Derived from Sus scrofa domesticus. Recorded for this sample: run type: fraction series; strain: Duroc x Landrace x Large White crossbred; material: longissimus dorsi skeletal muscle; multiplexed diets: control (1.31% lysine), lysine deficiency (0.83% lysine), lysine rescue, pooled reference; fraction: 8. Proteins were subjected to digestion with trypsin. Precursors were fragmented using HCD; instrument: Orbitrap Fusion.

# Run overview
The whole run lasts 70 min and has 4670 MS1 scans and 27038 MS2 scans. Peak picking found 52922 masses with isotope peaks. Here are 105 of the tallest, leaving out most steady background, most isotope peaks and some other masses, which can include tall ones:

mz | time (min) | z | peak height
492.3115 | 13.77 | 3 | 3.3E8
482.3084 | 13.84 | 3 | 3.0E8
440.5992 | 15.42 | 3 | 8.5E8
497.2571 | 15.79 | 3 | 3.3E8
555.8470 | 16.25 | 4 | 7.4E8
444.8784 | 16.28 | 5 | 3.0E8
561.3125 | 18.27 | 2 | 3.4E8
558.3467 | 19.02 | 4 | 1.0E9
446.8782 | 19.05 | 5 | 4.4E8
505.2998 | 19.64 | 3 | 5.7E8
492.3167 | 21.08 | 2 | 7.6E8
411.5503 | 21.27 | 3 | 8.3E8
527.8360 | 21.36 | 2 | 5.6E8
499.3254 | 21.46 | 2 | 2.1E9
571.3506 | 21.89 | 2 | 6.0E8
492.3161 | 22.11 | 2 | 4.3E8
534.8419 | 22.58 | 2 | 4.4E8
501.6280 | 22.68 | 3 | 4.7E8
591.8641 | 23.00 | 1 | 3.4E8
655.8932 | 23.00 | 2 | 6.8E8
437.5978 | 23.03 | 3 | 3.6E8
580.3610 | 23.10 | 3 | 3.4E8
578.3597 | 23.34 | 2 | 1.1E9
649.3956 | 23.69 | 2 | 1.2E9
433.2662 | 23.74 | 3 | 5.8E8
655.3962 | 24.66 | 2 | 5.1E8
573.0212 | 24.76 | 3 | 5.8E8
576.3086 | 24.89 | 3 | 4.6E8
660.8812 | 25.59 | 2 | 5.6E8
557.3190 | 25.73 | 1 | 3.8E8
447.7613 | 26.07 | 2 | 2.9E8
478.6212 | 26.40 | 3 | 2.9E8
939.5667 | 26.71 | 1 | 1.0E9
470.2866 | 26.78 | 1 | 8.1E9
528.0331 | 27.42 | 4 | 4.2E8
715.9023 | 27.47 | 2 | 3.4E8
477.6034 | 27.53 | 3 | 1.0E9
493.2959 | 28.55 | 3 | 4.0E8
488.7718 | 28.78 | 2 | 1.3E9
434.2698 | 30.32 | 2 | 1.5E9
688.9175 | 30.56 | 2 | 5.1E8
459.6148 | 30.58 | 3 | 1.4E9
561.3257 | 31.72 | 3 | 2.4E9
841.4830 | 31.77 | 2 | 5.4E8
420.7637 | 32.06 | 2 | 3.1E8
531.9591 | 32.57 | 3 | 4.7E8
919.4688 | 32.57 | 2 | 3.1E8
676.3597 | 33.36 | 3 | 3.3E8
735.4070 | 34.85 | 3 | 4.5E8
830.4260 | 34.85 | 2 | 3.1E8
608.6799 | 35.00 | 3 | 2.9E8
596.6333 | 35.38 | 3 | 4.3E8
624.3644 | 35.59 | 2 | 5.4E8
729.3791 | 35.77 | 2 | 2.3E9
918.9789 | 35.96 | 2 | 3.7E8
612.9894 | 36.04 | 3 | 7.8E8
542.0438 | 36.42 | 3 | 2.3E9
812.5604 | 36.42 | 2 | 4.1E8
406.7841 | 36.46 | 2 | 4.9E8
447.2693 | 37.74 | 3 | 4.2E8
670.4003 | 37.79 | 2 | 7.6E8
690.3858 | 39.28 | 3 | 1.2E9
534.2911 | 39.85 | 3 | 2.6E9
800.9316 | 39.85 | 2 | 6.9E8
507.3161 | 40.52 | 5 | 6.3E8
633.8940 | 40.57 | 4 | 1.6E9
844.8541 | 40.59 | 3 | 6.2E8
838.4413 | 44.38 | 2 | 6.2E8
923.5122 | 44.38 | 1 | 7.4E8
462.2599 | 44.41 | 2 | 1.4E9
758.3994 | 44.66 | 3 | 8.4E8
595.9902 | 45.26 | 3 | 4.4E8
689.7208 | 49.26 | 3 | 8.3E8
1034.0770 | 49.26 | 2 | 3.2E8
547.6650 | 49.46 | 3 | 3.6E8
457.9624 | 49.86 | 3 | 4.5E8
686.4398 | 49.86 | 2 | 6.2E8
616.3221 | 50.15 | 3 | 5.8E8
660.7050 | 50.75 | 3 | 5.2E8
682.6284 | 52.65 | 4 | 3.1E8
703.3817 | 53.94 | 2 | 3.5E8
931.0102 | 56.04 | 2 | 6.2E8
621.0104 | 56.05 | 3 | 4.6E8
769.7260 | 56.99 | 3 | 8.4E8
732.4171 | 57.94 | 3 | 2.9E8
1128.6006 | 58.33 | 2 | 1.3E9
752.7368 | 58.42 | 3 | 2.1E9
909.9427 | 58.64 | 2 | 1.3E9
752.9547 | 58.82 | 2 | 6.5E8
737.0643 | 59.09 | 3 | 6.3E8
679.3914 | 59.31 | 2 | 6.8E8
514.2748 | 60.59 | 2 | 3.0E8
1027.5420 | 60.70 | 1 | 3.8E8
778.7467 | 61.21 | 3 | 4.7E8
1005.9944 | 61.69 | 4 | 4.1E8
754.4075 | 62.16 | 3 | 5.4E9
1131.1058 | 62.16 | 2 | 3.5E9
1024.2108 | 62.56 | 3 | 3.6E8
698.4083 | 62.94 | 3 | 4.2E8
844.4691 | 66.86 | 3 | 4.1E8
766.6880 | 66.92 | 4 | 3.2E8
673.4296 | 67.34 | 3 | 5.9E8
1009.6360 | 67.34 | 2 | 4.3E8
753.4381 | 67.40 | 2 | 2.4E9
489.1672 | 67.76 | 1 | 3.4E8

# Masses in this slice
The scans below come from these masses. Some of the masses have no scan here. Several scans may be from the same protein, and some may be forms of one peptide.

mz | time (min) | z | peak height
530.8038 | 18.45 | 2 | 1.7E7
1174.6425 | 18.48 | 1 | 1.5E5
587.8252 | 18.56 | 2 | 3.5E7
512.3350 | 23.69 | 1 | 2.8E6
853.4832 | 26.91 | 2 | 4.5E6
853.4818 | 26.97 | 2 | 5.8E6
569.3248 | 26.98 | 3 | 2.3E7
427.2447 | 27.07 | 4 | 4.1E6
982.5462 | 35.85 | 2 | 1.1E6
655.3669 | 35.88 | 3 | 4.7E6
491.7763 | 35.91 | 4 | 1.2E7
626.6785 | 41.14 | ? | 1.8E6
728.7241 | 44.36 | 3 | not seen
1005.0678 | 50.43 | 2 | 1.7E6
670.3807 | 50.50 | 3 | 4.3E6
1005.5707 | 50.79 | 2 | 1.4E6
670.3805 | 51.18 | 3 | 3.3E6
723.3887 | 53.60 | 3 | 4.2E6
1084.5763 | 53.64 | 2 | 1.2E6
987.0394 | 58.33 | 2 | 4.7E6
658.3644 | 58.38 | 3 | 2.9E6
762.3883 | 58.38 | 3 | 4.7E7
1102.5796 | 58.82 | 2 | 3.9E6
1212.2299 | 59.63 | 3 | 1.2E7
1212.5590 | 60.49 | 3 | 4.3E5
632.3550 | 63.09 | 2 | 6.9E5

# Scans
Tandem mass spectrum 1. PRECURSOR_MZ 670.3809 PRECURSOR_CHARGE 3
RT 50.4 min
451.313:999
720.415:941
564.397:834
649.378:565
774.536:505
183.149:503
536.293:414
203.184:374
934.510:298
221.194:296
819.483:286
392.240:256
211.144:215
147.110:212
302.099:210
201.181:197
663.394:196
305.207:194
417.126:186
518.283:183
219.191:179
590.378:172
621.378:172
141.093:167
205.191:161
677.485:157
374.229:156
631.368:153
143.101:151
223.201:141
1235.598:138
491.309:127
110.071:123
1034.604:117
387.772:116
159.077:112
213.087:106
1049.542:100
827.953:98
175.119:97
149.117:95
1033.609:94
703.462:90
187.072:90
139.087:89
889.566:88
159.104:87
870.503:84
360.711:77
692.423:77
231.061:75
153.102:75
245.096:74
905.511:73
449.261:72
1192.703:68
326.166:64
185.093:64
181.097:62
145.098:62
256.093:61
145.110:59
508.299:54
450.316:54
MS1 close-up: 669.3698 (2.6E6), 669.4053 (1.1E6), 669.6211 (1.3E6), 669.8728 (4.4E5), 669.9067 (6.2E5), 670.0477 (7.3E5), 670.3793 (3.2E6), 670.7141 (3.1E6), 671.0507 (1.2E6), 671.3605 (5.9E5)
Suggested sequence: (+304.21)-SGSLAVDN(+0.98)ADPILK(+304.21)
Assignment confidence: 98%
Peak assignments:
  159.077 N(+0.98)A-CO internal
  183.149 PI-CO internal
  185.093 DP-CO internal
  187.072 N(+0.98)A internal
  211.144 PI internal
  213.087 DP internal
  231.061 DN(+0.98) internal
  302.099 DN(+0.98)A internal
  326.166 DPI internal
  387.772 y4^2
  392.240 b1
  417.126 DN(+0.98)AD internal
  449.261 b2
  451.313 y1
  508.299 a3
  518.283 b3-H2O
  536.293 b3
  564.397 y2
  631.368 b4-H2O
  649.378 b4
  677.485 y3
  692.423 a5
  720.415 b5
  774.536 y4
  819.483 b6
  889.566 y5
  934.510 b7
  1049.542 b8
  1235.598 b10

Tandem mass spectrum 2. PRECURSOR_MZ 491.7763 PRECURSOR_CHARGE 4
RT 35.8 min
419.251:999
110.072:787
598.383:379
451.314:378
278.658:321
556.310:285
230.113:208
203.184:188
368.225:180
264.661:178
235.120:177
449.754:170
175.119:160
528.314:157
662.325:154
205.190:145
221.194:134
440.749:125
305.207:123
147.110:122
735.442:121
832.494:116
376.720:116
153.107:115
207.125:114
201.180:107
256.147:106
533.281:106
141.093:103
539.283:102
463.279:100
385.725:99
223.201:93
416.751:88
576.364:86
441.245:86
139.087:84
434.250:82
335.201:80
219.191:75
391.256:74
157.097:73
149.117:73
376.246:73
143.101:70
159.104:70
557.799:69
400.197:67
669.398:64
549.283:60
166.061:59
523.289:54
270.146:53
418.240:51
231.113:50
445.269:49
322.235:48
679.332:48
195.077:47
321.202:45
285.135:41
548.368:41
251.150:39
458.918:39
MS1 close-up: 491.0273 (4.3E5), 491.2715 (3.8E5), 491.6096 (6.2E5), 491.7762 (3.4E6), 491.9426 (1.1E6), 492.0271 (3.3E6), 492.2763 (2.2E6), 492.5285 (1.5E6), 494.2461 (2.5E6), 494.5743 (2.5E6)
Suggested sequence: (+304.21)-NHLTQFSPHFK(+304.21)
Assignment confidence: 99%
Peak assignments:
  110.072 Imm-H
  207.125 PH-CO internal
  230.113 TQ internal
  235.120 PH internal
  251.150 HL internal
  270.146 b2-NH3^2
  278.658 b2^2
  285.135 HF internal
  335.201 b3^2
  368.225 y3^2
  376.720 b4-H2O^2
  385.725 b4^2
  391.256 a1
  416.751 y4^2
  419.251 b1
  440.749 b5-H2O^2
  441.245 b5-NH3^2
  449.754 b5^2
  451.314 y1
  523.289 b6^2
  528.314 a2
  539.283 b2-NH3
  556.310 b2
  557.799 b7-H2O^2
  598.383 y2
  669.398 b3
  735.442 y3
  832.494 y4

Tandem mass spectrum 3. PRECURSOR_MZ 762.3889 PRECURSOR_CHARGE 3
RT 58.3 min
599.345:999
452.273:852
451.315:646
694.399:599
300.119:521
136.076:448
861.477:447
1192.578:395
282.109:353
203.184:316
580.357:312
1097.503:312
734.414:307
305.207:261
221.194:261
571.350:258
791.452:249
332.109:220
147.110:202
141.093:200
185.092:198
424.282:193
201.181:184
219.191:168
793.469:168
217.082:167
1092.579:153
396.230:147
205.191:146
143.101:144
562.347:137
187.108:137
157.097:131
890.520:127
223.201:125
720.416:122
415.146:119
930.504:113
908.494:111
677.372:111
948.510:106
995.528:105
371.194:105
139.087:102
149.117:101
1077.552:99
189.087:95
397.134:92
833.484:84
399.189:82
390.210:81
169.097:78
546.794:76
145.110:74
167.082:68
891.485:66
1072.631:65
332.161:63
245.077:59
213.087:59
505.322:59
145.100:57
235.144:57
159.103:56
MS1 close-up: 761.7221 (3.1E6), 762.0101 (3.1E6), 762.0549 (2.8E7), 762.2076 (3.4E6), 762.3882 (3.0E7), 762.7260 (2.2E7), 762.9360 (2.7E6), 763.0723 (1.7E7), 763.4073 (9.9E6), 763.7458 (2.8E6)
Suggested sequence: (+304.21)-FFYVSEDPSDVNEK(+304.21) isolated at M+1
Assignment confidence: 99%
Peak assignments:
  136.076 Imm-Y
  157.097 PS-CO internal
  167.082 PS-H2O internal
  169.097 VS-H2O internal
  185.092 PS internal
  187.108 VS internal
  189.087 SE-CO internal
  213.087 DP internal
  217.082 SE internal
  245.077 ED internal
  282.109 DPS-H2O internal
  300.119 DPS internal
  332.109 SED internal
  399.189 PSDV internal
  415.146 DPSD internal
  424.282 a1
  451.315 y1
  546.794 y7^2
  562.347 y2-H2O
  571.350 a2
  580.357 y2
  599.345 b2
  677.372 y3-NH3
  694.399 y3
  734.414 a3
  793.469 y4
  833.484 a4
  861.477 b4
  908.494 y5
  930.504 b5-H2O
  948.510 b5
  995.528 y6
  1077.552 b6
  1092.579 y7
  1192.578 b7

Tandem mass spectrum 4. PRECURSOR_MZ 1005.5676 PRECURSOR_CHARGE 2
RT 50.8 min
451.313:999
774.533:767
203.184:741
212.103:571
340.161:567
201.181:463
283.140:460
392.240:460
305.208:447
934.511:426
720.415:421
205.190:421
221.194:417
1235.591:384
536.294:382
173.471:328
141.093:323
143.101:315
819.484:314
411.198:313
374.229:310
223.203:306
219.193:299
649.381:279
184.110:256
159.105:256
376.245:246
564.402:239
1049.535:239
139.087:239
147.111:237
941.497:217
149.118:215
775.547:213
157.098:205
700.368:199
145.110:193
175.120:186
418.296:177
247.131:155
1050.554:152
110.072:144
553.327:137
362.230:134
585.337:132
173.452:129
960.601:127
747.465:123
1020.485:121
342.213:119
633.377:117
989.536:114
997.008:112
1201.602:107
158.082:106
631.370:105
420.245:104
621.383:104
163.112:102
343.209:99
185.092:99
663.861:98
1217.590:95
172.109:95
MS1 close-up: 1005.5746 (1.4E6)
Suggested sequence: (+304.21)-SGSLAVDN(+0.98)ADPILK(+304.21) isolated at M+1
Assignment confidence: 90%
Peak assignments:
  392.240 b1
  451.313 y1
  536.294 b3
  564.402 y2
  621.383 a4
  631.370 b4-H2O
  649.381 b4
  720.415 b5
  774.533 y4
  819.484 b6
  934.511 b7
  960.601 y6
  1049.535 b8
  1217.590 b10-H2O
  1235.591 b10

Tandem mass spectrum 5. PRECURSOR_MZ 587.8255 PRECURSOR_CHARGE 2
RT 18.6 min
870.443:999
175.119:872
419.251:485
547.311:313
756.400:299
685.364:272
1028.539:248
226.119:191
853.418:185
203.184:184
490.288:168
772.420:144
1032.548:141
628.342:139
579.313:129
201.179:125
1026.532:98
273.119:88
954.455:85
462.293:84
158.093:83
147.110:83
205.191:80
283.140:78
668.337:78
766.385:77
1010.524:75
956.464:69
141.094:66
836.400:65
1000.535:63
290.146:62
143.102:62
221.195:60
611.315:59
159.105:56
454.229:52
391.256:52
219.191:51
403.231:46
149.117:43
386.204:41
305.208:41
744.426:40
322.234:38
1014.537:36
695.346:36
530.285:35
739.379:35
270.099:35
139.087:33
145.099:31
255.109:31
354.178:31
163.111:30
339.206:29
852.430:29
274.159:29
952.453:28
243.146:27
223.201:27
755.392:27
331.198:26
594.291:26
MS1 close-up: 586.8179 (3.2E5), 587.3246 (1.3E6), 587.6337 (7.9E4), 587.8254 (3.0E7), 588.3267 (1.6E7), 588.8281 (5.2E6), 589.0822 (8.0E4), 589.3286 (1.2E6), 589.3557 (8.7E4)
Suggested sequence: (+304.21)-NAGPQIDR
Assignment confidence: 99%
Peak assignments:
  158.093 y1-NH3
  175.119 y1
  226.119 PQ internal
  273.119 y2-NH3
  283.140 GPQ internal
  290.146 y2
  354.178 AGPQ internal
  386.204 y3-NH3
  391.256 a1
  403.231 y3
  419.251 b1
  454.229 PQID internal
  462.293 a2
  490.288 b2
  530.285 b3-NH3
  547.311 b3
  579.313 p-NH3^2
  611.315 y5-NH3
  628.342 y5
  668.337 y6-NH3
  685.364 y6
  739.379 y7-NH3
  744.426 a5
  755.392 b5-NH3
  756.400 y7
  772.420 b5
  1000.535 b7

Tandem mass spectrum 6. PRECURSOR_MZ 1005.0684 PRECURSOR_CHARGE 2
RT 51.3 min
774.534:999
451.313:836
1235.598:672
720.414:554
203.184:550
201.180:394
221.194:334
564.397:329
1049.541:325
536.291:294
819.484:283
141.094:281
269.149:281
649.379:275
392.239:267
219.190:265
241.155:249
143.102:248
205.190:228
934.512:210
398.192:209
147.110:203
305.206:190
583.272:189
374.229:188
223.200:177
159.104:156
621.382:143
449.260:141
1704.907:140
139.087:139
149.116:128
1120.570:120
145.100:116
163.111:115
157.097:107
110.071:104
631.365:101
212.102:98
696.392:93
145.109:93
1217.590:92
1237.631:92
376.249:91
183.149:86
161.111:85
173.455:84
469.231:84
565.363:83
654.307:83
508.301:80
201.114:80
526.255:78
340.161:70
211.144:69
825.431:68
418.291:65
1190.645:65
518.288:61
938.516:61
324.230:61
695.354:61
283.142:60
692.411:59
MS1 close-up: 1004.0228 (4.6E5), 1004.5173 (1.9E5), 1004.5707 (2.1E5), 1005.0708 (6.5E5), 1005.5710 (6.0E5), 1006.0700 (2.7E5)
Same neutral mass as scan 1, in a different charge state. Shared peaks include that scan's b5, b6, b7, b8, b10, y1, y2 and y4.
Suggested sequence: (+304.21)-SGSLAVDN(+0.98)ADPILK(+304.21)
Assignment confidence: 99%
Peak assignments:
  183.149 PI-CO internal
  211.144 PI internal
  392.239 b1
  449.260 b2
  451.313 y1
  508.301 a3
  518.288 b3-H2O
  536.291 b3
  564.397 y2
  621.382 a4
  631.365 b4-H2O
  649.379 b4
  720.414 b5
  774.534 y4
  819.484 b6
  934.512 b7
  1049.541 b8
  1120.570 b9
  1190.645 y8
  1217.590 b10-H2O
  1235.598 b10

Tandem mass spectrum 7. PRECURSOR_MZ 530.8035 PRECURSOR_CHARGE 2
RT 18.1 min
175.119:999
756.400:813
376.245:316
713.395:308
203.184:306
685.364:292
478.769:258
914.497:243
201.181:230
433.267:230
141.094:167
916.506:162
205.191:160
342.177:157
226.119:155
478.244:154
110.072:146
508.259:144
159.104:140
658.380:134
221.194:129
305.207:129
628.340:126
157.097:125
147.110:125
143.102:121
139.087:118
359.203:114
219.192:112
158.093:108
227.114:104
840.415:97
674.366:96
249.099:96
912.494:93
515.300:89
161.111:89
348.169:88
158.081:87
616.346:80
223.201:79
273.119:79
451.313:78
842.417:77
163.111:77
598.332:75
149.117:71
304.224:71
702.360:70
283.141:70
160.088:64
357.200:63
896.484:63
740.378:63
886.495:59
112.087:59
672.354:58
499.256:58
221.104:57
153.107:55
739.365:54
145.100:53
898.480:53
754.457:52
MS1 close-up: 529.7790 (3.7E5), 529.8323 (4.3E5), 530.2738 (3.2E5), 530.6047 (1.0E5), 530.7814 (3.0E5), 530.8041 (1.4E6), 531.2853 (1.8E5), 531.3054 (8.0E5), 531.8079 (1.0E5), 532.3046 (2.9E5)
Relative to scan 5, the neutral mass is about 114.04 Da lighter. Recurring here: that scan's y1, y5 and y6. Shifted by that mass: that scan's b2 to 376.245 (b1 here), b3 to 433.267 (b2 here), b5 to 658.380 (b4 here), b7 to 886.495 (b6 here).
Suggested sequence: (+304.21)-AGPQIDR
Assignment confidence: 85%
Peak assignments:
  112.087 Imm-R-NH3
  158.093 y1-NH3
  175.119 y1
  273.119 y2-NH3
  283.141 GPQ internal
  376.245 b1
  433.267 b2
  628.340 y5
  658.380 b4
  685.364 y6
  886.495 b6

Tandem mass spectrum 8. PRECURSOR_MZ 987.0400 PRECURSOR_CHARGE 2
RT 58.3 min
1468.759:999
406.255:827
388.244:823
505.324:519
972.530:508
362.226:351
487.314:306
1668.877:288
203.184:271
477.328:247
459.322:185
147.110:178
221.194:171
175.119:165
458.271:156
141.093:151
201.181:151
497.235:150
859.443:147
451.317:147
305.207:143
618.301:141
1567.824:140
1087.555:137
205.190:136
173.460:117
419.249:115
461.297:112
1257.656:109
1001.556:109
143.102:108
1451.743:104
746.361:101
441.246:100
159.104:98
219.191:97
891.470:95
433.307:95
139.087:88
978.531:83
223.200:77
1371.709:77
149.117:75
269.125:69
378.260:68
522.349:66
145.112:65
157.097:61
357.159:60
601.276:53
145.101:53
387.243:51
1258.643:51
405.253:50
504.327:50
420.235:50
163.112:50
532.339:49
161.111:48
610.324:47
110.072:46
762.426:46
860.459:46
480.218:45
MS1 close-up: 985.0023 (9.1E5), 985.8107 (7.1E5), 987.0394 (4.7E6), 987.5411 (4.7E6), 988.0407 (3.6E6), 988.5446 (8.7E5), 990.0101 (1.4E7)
Suggested sequence: (+304.21)-TVPNGLDILQC(+57.02)PVSR
Assignment confidence: 99%
Peak assignments:
  175.119 y1
  269.125 PNG internal
  357.159 C(+57.02)PV internal
  378.260 a1
  406.255 b1
  441.246 y4-NH3
  458.271 y4
  477.328 a2
  487.314 b2-H2O
  497.235 PNGLD internal
  505.324 b2
  601.276 y5-NH3
  618.301 y5
  746.361 y6
  859.443 y7
  972.530 y8
  978.531 p-NH3^2
  1001.556 b7
  1087.555 y9
  1257.656 y11
  1371.709 y12
  1451.743 y13-NH3
  1468.759 y13
  1567.824 y14

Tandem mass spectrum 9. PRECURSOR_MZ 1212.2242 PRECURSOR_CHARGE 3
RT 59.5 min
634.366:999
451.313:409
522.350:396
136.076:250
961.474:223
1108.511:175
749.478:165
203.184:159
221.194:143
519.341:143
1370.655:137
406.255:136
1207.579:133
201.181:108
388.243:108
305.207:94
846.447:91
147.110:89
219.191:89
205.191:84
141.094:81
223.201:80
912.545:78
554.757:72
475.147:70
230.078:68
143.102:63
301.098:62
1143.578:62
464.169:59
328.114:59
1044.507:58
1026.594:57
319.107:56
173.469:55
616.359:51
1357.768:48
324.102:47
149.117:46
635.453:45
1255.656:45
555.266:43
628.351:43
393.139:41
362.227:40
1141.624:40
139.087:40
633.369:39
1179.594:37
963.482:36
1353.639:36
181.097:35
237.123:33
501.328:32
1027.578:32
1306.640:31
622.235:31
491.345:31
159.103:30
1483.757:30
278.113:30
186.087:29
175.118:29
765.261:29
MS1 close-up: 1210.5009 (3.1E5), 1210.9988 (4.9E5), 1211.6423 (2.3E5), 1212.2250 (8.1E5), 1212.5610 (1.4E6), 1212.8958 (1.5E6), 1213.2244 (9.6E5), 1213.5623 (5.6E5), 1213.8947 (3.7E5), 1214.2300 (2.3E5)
Suggested sequence: (+304.21)-TLDPDDM(+15.99)VYC(+57.02)GTYDNALDNDNYNLAK(+304.21)
Assignment confidence: 99%
Peak assignments:
  136.076 Imm-Y
  186.087 NA internal
  230.078 DN internal
  278.113 NY internal
  301.098 C(+57.02)GT-H2O internal
  319.107 C(+57.02)GT internal
  324.102 YC(+57.02) internal
  328.114 DPD internal
  393.139 YDN internal
  406.255 b1
  451.313 y1
  475.147 PDDM(+15.99) internal
  491.345 a2
  501.328 b2-H2O
  519.341 b2
  522.350 y2
  616.359 b3-H2O
  634.366 b3
  749.478 y4
  846.447 b5
  912.545 y5
  961.474 b6
  1026.594 y6
  1044.507 y16-NH3^2
  1108.511 b7
  1141.624 y7
  1143.578 b8-CH4SO
  1207.579 b8
  1255.656 y8
  1306.640 b9-CH4SO
  1353.639 y9-NH3
  1370.655 b9
  1483.757 y10

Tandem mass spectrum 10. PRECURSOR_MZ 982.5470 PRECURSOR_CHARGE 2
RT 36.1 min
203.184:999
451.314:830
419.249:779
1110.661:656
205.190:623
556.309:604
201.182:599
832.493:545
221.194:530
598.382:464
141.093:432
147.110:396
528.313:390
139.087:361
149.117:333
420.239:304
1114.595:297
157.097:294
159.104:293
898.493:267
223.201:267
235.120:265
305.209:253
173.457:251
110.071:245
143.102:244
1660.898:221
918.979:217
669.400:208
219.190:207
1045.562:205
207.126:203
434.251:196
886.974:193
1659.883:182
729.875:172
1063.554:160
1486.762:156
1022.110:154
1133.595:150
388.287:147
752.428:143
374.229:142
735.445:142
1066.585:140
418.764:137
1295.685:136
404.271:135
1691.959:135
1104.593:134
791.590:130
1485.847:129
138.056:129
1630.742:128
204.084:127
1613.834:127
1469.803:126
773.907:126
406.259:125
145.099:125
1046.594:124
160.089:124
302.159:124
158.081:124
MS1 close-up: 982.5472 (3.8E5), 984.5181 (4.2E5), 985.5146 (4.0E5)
Same neutral mass as scan 2, in a different charge state and at about the same time. Shared peaks include that scan's b1, b2, b3, y1, y2, y3 and y4.
Suggested sequence: (+304.21)-NHLTQFSPHFK(+304.21)
Assignment confidence: 99%
Peak assignments:
  110.071 Imm-H
  305.209 intact tag
  419.249 b1
  451.314 y1
  528.313 a2
  556.309 b2
  598.382 y2
  669.400 b3
  735.445 y3
  752.428 b4-H2O
  832.493 y4
  898.493 b5
  1045.562 b6
  1066.585 y6
  1114.595 b7-H2O
  1295.685 y8

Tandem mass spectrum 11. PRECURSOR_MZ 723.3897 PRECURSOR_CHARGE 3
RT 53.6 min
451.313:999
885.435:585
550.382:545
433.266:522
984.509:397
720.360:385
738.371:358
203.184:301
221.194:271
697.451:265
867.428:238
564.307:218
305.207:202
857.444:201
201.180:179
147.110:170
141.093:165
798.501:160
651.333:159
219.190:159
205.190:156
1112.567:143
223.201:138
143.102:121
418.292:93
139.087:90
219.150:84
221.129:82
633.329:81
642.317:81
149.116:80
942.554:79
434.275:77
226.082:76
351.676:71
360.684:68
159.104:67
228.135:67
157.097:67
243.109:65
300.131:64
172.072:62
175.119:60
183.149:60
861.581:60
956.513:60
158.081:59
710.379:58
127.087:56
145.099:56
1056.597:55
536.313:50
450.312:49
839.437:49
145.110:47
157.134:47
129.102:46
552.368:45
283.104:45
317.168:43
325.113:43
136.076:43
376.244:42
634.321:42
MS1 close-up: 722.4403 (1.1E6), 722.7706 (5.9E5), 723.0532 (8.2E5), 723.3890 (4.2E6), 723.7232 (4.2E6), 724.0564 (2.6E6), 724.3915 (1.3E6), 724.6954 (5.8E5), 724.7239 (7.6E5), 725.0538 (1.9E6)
Suggested sequence: (+304.21)-QMSSFVQNGSTFVK(+304.21)
Assignment confidence: 99%
Peak assignments:
  172.072 NG internal
  228.135 VQ internal
  243.109 QN internal
  300.131 QNG internal
  433.266 b1
  451.313 y1
  536.313 a2
  550.382 y2
  564.307 b2
  633.329 b3-H2O
  634.321 b3-NH3
  651.333 b3
  697.451 y3
  710.379 a4
  720.360 b4-H2O
  738.371 b4
  798.501 y4
  857.444 a5
  867.428 b5-H2O
  885.435 b5
  942.554 y6
  956.513 a6
  984.509 b6
  1056.597 y7
  1112.567 b7

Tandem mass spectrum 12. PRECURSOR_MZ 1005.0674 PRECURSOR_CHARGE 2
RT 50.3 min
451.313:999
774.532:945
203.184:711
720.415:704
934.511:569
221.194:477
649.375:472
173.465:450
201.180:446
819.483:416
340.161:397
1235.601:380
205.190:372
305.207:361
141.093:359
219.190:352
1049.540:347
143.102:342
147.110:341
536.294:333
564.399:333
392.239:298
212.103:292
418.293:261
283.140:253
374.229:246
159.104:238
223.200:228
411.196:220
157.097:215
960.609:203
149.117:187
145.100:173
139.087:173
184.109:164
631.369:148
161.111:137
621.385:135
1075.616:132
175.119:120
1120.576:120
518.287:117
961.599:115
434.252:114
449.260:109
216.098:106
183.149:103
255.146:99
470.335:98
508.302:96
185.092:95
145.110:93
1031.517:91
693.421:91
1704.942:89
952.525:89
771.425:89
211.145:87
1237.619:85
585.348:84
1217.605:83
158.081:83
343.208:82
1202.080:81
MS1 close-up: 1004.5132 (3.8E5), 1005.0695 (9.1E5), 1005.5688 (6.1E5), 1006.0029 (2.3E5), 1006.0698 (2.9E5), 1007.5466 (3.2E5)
Same neutral mass as scan 1, in a different charge state and at about the same time. Shared peaks include that scan's b5, b6, b7, b8, b10, y1, y2 and y4.
Suggested sequence: (+304.21)-SGSLAVDN(+0.98)ADPILK(+304.21)
Assignment confidence: 99%
Peak assignments:
  183.149 PI-CO internal
  211.145 PI internal
  392.239 b1
  449.260 b2
  451.313 y1
  508.302 a3
  518.287 b3-H2O
  536.294 b3
  564.399 y2
  621.385 a4
  631.369 b4-H2O
  649.375 b4
  720.415 b5
  774.532 y4
  819.483 b6
  934.511 b7
  960.609 y6
  1031.517 b8-H2O
  1049.540 b8
  1075.616 y7
  1120.576 b9
  1217.605 b10-H2O
  1235.601 b10

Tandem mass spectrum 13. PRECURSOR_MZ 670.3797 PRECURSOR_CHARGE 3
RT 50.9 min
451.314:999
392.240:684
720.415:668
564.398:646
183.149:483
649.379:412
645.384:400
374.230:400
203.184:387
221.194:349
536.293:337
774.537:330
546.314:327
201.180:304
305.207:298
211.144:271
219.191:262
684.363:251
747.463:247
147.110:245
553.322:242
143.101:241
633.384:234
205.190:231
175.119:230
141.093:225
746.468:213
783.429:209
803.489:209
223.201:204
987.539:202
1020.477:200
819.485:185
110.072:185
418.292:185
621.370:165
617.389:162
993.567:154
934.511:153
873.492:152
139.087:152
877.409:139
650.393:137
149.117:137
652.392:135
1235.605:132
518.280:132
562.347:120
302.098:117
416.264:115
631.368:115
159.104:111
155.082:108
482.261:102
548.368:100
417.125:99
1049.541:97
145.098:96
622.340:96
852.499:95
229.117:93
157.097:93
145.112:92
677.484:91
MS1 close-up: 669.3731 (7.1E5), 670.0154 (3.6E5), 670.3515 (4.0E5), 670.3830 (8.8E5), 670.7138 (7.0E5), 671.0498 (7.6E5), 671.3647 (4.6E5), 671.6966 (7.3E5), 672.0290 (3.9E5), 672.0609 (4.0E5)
Same neutral mass as scan 12, in a different charge state. Shared peaks include that scan's b5, b6, b7, b8, b10, y1, y2 and y4.
Suggested sequence: (+304.21)-SGSLAVDN(+0.98)ADPILK(+304.21)
Assignment confidence: 99%
Peak assignments:
  302.098 DN(+0.98)A internal
  392.240 b1
  417.125 DN(+0.98)AD internal
  451.314 y1
  518.280 b3-H2O
  536.293 b3
  564.398 y2
  631.368 b4-H2O
  649.379 b4
  677.484 y3
  720.415 b5
  774.537 y4
  819.485 b6
  934.511 b7
  1049.541 b8
  1235.605 b10

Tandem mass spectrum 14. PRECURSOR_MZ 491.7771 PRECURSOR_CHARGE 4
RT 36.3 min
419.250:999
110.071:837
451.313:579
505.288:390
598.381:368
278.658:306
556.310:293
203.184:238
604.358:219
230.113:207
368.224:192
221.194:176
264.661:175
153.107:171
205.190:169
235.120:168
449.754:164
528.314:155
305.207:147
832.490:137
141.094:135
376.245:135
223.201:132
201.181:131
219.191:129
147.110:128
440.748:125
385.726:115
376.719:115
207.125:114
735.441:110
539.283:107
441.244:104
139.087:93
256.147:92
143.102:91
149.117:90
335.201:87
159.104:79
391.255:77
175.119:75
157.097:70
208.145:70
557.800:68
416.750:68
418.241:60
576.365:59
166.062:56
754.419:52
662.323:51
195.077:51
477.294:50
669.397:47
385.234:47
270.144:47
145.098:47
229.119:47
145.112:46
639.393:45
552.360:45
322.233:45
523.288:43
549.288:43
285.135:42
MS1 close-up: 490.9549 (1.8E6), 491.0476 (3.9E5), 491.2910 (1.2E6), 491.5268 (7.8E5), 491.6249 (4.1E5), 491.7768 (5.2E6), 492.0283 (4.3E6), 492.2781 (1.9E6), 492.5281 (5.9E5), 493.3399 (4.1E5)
The same neutral mass as scan 10, in a different charge state and at about the same time. The peaks in common include that scan's b1, b2, b3, y1, y2, y3 and y4.
Suggested sequence: (+304.21)-NHLTQFSPHFK(+304.21)
Assignment confidence: 99%
Peak assignments:
  110.071 Imm-H
  230.113 TQ internal
  270.144 b2-NH3^2
  278.658 b2^2
  285.135 HF internal
  335.201 b3^2
  368.224 y3^2
  376.719 b4-H2O^2
  385.726 b4^2
  391.255 a1
  416.750 y4^2
  419.250 b1
  440.748 b5-H2O^2
  441.244 b5-NH3^2
  449.754 b5^2
  451.313 y1
  523.288 b6^2
  528.314 a2
  539.283 b2-NH3
  556.310 b2
  557.800 b7-H2O^2
  598.381 y2
  669.397 b3
  735.441 y3
  832.490 y4

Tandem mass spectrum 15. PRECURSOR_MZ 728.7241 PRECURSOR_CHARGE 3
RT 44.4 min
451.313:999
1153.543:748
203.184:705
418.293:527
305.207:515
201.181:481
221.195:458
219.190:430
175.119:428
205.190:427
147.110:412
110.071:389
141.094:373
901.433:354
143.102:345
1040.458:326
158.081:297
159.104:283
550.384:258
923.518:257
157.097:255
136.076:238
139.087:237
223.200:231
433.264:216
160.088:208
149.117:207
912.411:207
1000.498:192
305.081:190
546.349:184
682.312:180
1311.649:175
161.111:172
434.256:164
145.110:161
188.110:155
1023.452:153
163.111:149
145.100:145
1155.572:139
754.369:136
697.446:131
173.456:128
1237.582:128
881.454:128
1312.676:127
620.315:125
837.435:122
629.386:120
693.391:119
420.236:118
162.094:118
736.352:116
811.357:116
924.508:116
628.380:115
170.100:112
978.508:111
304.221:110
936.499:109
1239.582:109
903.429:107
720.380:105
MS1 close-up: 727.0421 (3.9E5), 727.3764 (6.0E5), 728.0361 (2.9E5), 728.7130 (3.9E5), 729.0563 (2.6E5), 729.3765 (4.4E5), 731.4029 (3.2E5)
Against scan 11, the neutral mass is about 16.00 Da heavier. Recurring here: scan 11's b1, y1, y2 and y3. Moved by the same mass: scan 11's b4 to 754.369, b5 to 901.433, b6 to 1000.498.
Suggested sequence: (+304.21)-QM(+15.99)SSFVQNGSTFVK(+304.21)
Assignment confidence: 99%
Peak assignments:
  305.207 intact tag
  433.264 b1
  434.256 y5-H2O^2
  451.313 y1
  550.384 y2
  697.446 y3
  736.352 b4-H2O
  754.369 b4
  837.435 b5-CH4SO
  901.433 b5
  936.499 b6-CH4SO
  1000.498 b6

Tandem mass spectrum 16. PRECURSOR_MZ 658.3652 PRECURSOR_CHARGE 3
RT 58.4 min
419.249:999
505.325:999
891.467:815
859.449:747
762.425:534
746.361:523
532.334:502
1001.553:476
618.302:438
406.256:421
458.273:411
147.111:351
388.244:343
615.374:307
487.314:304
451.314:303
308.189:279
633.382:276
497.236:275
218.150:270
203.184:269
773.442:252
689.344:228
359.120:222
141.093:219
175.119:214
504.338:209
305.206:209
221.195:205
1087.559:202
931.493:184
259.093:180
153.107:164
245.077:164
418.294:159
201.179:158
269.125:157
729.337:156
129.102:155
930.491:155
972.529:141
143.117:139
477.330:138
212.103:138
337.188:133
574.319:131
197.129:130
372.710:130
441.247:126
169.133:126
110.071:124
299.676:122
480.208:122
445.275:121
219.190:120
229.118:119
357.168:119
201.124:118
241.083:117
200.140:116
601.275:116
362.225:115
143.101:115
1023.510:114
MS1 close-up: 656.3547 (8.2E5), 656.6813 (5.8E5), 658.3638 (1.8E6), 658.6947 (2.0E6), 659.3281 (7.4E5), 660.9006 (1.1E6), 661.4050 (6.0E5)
The same neutral mass as scan 8, in a different charge state and at about the same time. The peaks in common include scan 8's b7, y1, y4, y5, y6, y7, y8 and y9.
Suggested sequence: (+304.21)-TVPNGLDILQC(+57.02)PVSR
Assignment confidence: 99%
Peak assignments:
  175.119 y1
  269.125 PNG internal
  406.256 b1
  441.247 y4-NH3
  458.273 y4
  477.330 a2
  487.314 b2-H2O
  497.236 PNGLD internal
  505.325 b2
  601.275 y5-NH3
  618.302 y5
  729.337 y6-NH3
  746.361 y6
  773.442 b5
  859.449 y7
  972.529 y8
  1001.553 b7
  1087.559 y9

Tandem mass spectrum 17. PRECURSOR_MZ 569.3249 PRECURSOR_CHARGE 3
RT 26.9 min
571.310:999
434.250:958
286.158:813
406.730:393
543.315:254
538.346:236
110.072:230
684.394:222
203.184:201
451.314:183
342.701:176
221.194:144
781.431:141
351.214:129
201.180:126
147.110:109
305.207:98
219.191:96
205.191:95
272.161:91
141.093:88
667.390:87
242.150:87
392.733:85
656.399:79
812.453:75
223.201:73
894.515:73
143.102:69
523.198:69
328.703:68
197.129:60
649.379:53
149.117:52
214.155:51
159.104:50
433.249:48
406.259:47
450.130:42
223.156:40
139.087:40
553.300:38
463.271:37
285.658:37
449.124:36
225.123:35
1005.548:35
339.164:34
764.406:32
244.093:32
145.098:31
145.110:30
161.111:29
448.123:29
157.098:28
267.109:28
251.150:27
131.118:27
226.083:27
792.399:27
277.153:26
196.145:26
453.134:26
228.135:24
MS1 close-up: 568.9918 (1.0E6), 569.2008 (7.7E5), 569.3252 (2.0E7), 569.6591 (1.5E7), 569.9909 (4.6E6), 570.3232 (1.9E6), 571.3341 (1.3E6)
Suggested sequence: (+304.21)-EHIQLNESK(+304.21)
Assignment confidence: 99%
Peak assignments:
  110.072 Imm-H
  214.155 IQ-CO internal
  223.156 HI-CO internal
  226.083 NE-H2O internal
  228.135 LN internal
  242.150 IQ internal
  244.093 NE internal
  251.150 HI internal
  277.153 b2-H2O^2
  286.158 b2^2
  342.701 b3^2
  406.259 a1
  406.730 b4^2
  434.250 b1
  451.314 y1
  463.271 b5^2
  538.346 y2
  543.315 a2
  553.300 b2-H2O
  571.310 b2
  649.379 y3-H2O
  656.399 a3
  667.390 y3
  684.394 b3
  764.406 y4-NH3
  781.431 y4
  812.453 b4
  894.515 y5
  1005.548 y6-NH3

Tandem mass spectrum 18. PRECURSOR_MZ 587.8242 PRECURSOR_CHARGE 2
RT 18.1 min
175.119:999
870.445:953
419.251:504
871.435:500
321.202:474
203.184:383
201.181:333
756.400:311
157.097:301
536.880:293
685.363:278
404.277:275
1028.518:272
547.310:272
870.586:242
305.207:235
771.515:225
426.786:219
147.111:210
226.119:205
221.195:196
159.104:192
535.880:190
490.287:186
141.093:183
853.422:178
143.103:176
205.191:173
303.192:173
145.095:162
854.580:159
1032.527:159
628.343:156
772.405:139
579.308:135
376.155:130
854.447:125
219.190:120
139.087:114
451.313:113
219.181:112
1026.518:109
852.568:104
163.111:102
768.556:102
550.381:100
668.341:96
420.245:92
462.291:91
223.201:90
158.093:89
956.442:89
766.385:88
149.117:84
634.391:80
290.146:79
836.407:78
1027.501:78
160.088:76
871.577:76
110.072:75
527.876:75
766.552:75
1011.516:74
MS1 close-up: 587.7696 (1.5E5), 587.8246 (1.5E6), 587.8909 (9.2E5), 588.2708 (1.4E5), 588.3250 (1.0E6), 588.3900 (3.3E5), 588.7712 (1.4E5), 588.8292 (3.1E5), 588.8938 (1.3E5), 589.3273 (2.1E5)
Same precursor as scan 5 and at about the same time. Recurring here: that scan's b1, b2, b3, y1, y2, y5, y6 and y7.
Suggested sequence: (+304.21)-NAGPQIDR
Assignment confidence: 99%
Peak assignments:
  158.093 y1-NH3
  175.119 y1
  226.119 AGP internal
  290.146 y2
  419.251 b1
  462.291 a2
  490.287 b2
  547.310 b3
  579.308 p-NH3^2
  628.343 y5
  668.341 y6-NH3
  685.363 y6
  756.400 y7

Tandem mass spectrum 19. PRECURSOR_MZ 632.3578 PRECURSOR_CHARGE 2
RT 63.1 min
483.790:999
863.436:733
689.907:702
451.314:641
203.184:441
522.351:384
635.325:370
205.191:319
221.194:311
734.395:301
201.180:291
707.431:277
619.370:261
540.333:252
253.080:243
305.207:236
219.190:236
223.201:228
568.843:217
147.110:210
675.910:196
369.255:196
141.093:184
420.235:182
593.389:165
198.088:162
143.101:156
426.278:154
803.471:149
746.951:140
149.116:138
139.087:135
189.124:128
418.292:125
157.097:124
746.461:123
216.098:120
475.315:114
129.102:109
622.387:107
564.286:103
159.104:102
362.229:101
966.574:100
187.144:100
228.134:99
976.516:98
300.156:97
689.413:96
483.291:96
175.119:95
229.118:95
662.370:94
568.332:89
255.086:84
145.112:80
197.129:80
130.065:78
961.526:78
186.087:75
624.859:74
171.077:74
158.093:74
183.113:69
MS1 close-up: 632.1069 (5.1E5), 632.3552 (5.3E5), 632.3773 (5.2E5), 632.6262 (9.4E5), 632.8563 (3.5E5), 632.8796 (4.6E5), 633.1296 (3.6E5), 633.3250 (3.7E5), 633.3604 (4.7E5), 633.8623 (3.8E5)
Suggested sequence: (+304.21)-DGSAVEIVGL
Assignment confidence: 99%
Peak assignments:
  189.124 y2
  420.235 b1
  564.286 b3
  635.325 b4
  734.395 b5
  863.436 b6
  976.516 b7

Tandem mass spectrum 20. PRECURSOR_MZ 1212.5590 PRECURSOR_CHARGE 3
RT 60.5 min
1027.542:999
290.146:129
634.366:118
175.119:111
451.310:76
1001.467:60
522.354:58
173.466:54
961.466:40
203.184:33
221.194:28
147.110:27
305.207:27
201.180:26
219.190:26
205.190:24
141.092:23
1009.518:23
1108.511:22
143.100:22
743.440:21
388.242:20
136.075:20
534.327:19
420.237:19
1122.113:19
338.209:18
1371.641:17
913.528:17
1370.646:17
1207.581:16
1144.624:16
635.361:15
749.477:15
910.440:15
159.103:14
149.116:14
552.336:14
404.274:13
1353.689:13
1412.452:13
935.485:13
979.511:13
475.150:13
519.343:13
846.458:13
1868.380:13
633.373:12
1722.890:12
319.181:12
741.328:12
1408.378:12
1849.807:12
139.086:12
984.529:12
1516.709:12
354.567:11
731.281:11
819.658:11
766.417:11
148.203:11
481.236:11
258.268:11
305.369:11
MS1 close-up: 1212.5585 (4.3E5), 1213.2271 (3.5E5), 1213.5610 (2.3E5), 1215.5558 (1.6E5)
Suggested sequence: (+304.21)-TLDPDDM(+15.99)VYC(+57.02)GTYDNALDNDNYNLAK(+304.21) isolated at M+1
Assignment confidence: 65%
Also possible: (+304.21)-TLDPDDM(+15.99)VYC(+57.02)GTYDN(+0.98)ALDNDNYNLAK(+304.21) (5%); (+304.21)-TLDPDDM(+15.99)VYC(+57.02)GTYDNALDNDNYN(+0.98)LAK(+304.21) (5%); (+304.21)-TLDPDDM(+15.99)VYC(+57.02)GTYDNALDN(+0.98)DNYNLAK(+304.21) (5%)
Either deamidation, or the instrument picked a heavier isotope.
Peak assignments (first sequence):
  136.075 Imm-Y
  451.310 y1
  519.343 b2
  522.354 y2
  634.366 b3
  749.477 y4
  846.458 b5
  961.466 b6
  1108.511 b7
  1207.581 b8
  1370.646 b9
  1371.641 b9 M+1

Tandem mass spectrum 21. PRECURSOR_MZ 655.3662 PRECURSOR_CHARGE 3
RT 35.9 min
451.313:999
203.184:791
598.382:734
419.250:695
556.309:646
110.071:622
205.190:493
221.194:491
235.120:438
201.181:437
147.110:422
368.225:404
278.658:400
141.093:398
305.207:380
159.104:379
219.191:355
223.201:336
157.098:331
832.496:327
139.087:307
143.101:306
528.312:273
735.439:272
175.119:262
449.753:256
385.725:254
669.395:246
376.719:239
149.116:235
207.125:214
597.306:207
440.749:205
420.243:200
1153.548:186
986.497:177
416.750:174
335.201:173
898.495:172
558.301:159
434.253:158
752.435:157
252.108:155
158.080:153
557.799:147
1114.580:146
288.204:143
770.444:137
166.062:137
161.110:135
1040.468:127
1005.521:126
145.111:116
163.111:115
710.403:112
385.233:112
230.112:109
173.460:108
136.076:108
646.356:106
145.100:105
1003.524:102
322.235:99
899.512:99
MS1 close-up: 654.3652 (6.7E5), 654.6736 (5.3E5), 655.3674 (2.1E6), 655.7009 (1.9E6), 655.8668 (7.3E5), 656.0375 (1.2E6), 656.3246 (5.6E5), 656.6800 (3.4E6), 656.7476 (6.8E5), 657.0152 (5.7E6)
Same neutral mass as scan 2, at another charge and at about the same time. The peaks in common include scan 2's b4^2, b5^2, y1, y2, y3, y3^2, y4 and y4^2.
Suggested sequence: (+304.21)-NHLTQFSPHFK(+304.21)
Assignment confidence: 99%
Peak assignments:
  110.071 Imm-H
  207.125 PH-CO internal
  230.112 TQ internal
  235.120 PH internal
  278.658 b2^2
  335.201 b3^2
  368.225 y3^2
  376.719 b4-H2O^2
  385.725 b4^2
  416.750 y4^2
  419.250 b1
  440.749 b5-H2O^2
  449.753 b5^2
  451.313 y1
  528.312 a2
  556.309 b2
  557.799 b7-H2O^2
  558.301 b7-H2O^2 M+1
  598.382 y2
  669.395 b3
  735.439 y3
  752.435 b4-H2O
  770.444 b4
  832.496 y4
  898.495 b5
  1114.580 b7-H2O

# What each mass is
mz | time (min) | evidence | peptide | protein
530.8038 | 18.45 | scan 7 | (+304.21)-AGPQIDR | Glycogen debranching enzyme (A0A8D0QTU1)
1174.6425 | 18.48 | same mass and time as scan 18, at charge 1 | (+304.21)-NAGPQIDR | Glycogen debranching enzyme (A0A8D0QTU1)
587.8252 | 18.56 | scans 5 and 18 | (+304.21)-NAGPQIDR | Glycogen debranching enzyme (A0A8D0QTU1)
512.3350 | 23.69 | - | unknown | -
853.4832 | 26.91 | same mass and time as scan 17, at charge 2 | (+304.21)-EHIQLNESK(+304.21) | Glycogen debranching enzyme (A0A8D0QTU1)
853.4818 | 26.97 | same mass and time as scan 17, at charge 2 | (+304.21)-EHIQLNESK(+304.21) | Glycogen debranching enzyme (A0A8D0QTU1)
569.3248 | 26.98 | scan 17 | (+304.21)-EHIQLNESK(+304.21) | Glycogen debranching enzyme (A0A8D0QTU1)
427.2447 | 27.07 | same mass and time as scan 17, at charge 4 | (+304.21)-EHIQLNESK(+304.21) | Glycogen debranching enzyme (A0A8D0QTU1)
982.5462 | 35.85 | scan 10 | (+304.21)-NHLTQFSPHFK(+304.21) | Glycogen debranching enzyme (A0A8D0QTU1)
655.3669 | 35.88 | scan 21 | (+304.21)-NHLTQFSPHFK(+304.21) | Glycogen debranching enzyme (A0A8D0QTU1)
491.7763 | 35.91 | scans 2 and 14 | (+304.21)-NHLTQFSPHFK(+304.21) | Glycogen debranching enzyme (A0A8D0QTU1)
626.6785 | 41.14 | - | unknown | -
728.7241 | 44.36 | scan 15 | (+304.21)-QM(+15.99)SSFVQNGSTFVK(+304.21) | Glycogen debranching enzyme (A0A8D0QTU1)
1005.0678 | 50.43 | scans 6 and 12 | (+304.21)-SGSLAVDN(+0.98)ADPILK(+304.21) | Glycogen debranching enzyme (A0A8D0QTU1)
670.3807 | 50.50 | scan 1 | (+304.21)-SGSLAVDN(+0.98)ADPILK(+304.21) | Glycogen debranching enzyme (A0A8D0QTU1)
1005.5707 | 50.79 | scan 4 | (+304.21)-SGSLAVDN(+0.98)ADPILK(+304.21) isolated at M+1 | Glycogen debranching enzyme (A0A8D0QTU1)
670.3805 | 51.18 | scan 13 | (+304.21)-SGSLAVDN(+0.98)ADPILK(+304.21) | Glycogen debranching enzyme (A0A8D0QTU1)
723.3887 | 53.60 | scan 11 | (+304.21)-QMSSFVQNGSTFVK(+304.21) | Glycogen debranching enzyme (A0A8D0QTU1)
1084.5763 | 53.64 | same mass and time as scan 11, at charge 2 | (+304.21)-QMSSFVQNGSTFVK(+304.21) | Glycogen debranching enzyme (A0A8D0QTU1)
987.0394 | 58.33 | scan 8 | (+304.21)-TVPNGLDILQC(+57.02)PVSR | Glycogen debranching enzyme (A0A8D0QTU1)
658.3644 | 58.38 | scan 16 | (+304.21)-TVPNGLDILQC(+57.02)PVSR | Glycogen debranching enzyme (A0A8D0QTU1)
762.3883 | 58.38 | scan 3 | (+304.21)-FFYVSEDPSDVNEK(+304.21) isolated at M+1 | Glycogen debranching enzyme (A0A8D0QTU1)
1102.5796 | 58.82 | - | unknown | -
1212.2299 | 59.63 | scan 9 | (+304.21)-TLDPDDM(+15.99)VYC(+57.02)GTYDNALDNDNYNLAK(+304.21) | Glycogen debranching enzyme (A0A8D0QTU1)
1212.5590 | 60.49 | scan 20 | (+304.21)-TLDPDDM(+15.99)VYC(+57.02)GTYDNALDNDNYNLAK(+304.21) isolated at M+1 (uncertain) | Glycogen debranching enzyme (A0A8D0QTU1)
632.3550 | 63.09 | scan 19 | (+304.21)-DGSAVEIVGL | Glycogen debranching enzyme (A0A8D0QTU1)

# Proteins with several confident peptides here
- Scans 1, 2, 3, 4, 5, 6, 7, 8, 9, 10, 11, 12, 13, 14, 15, 16, 17, 18, 19, 20 and 21: 10 peptides of Glycogen debranching enzyme (A0A8D0QTU1). These scans cover residues 808-816, 865-889, 1033-1046, 1175-1189, 1229-1236, 1288-1297, 1346-1359 and 1424-1449 of its 1540 residues.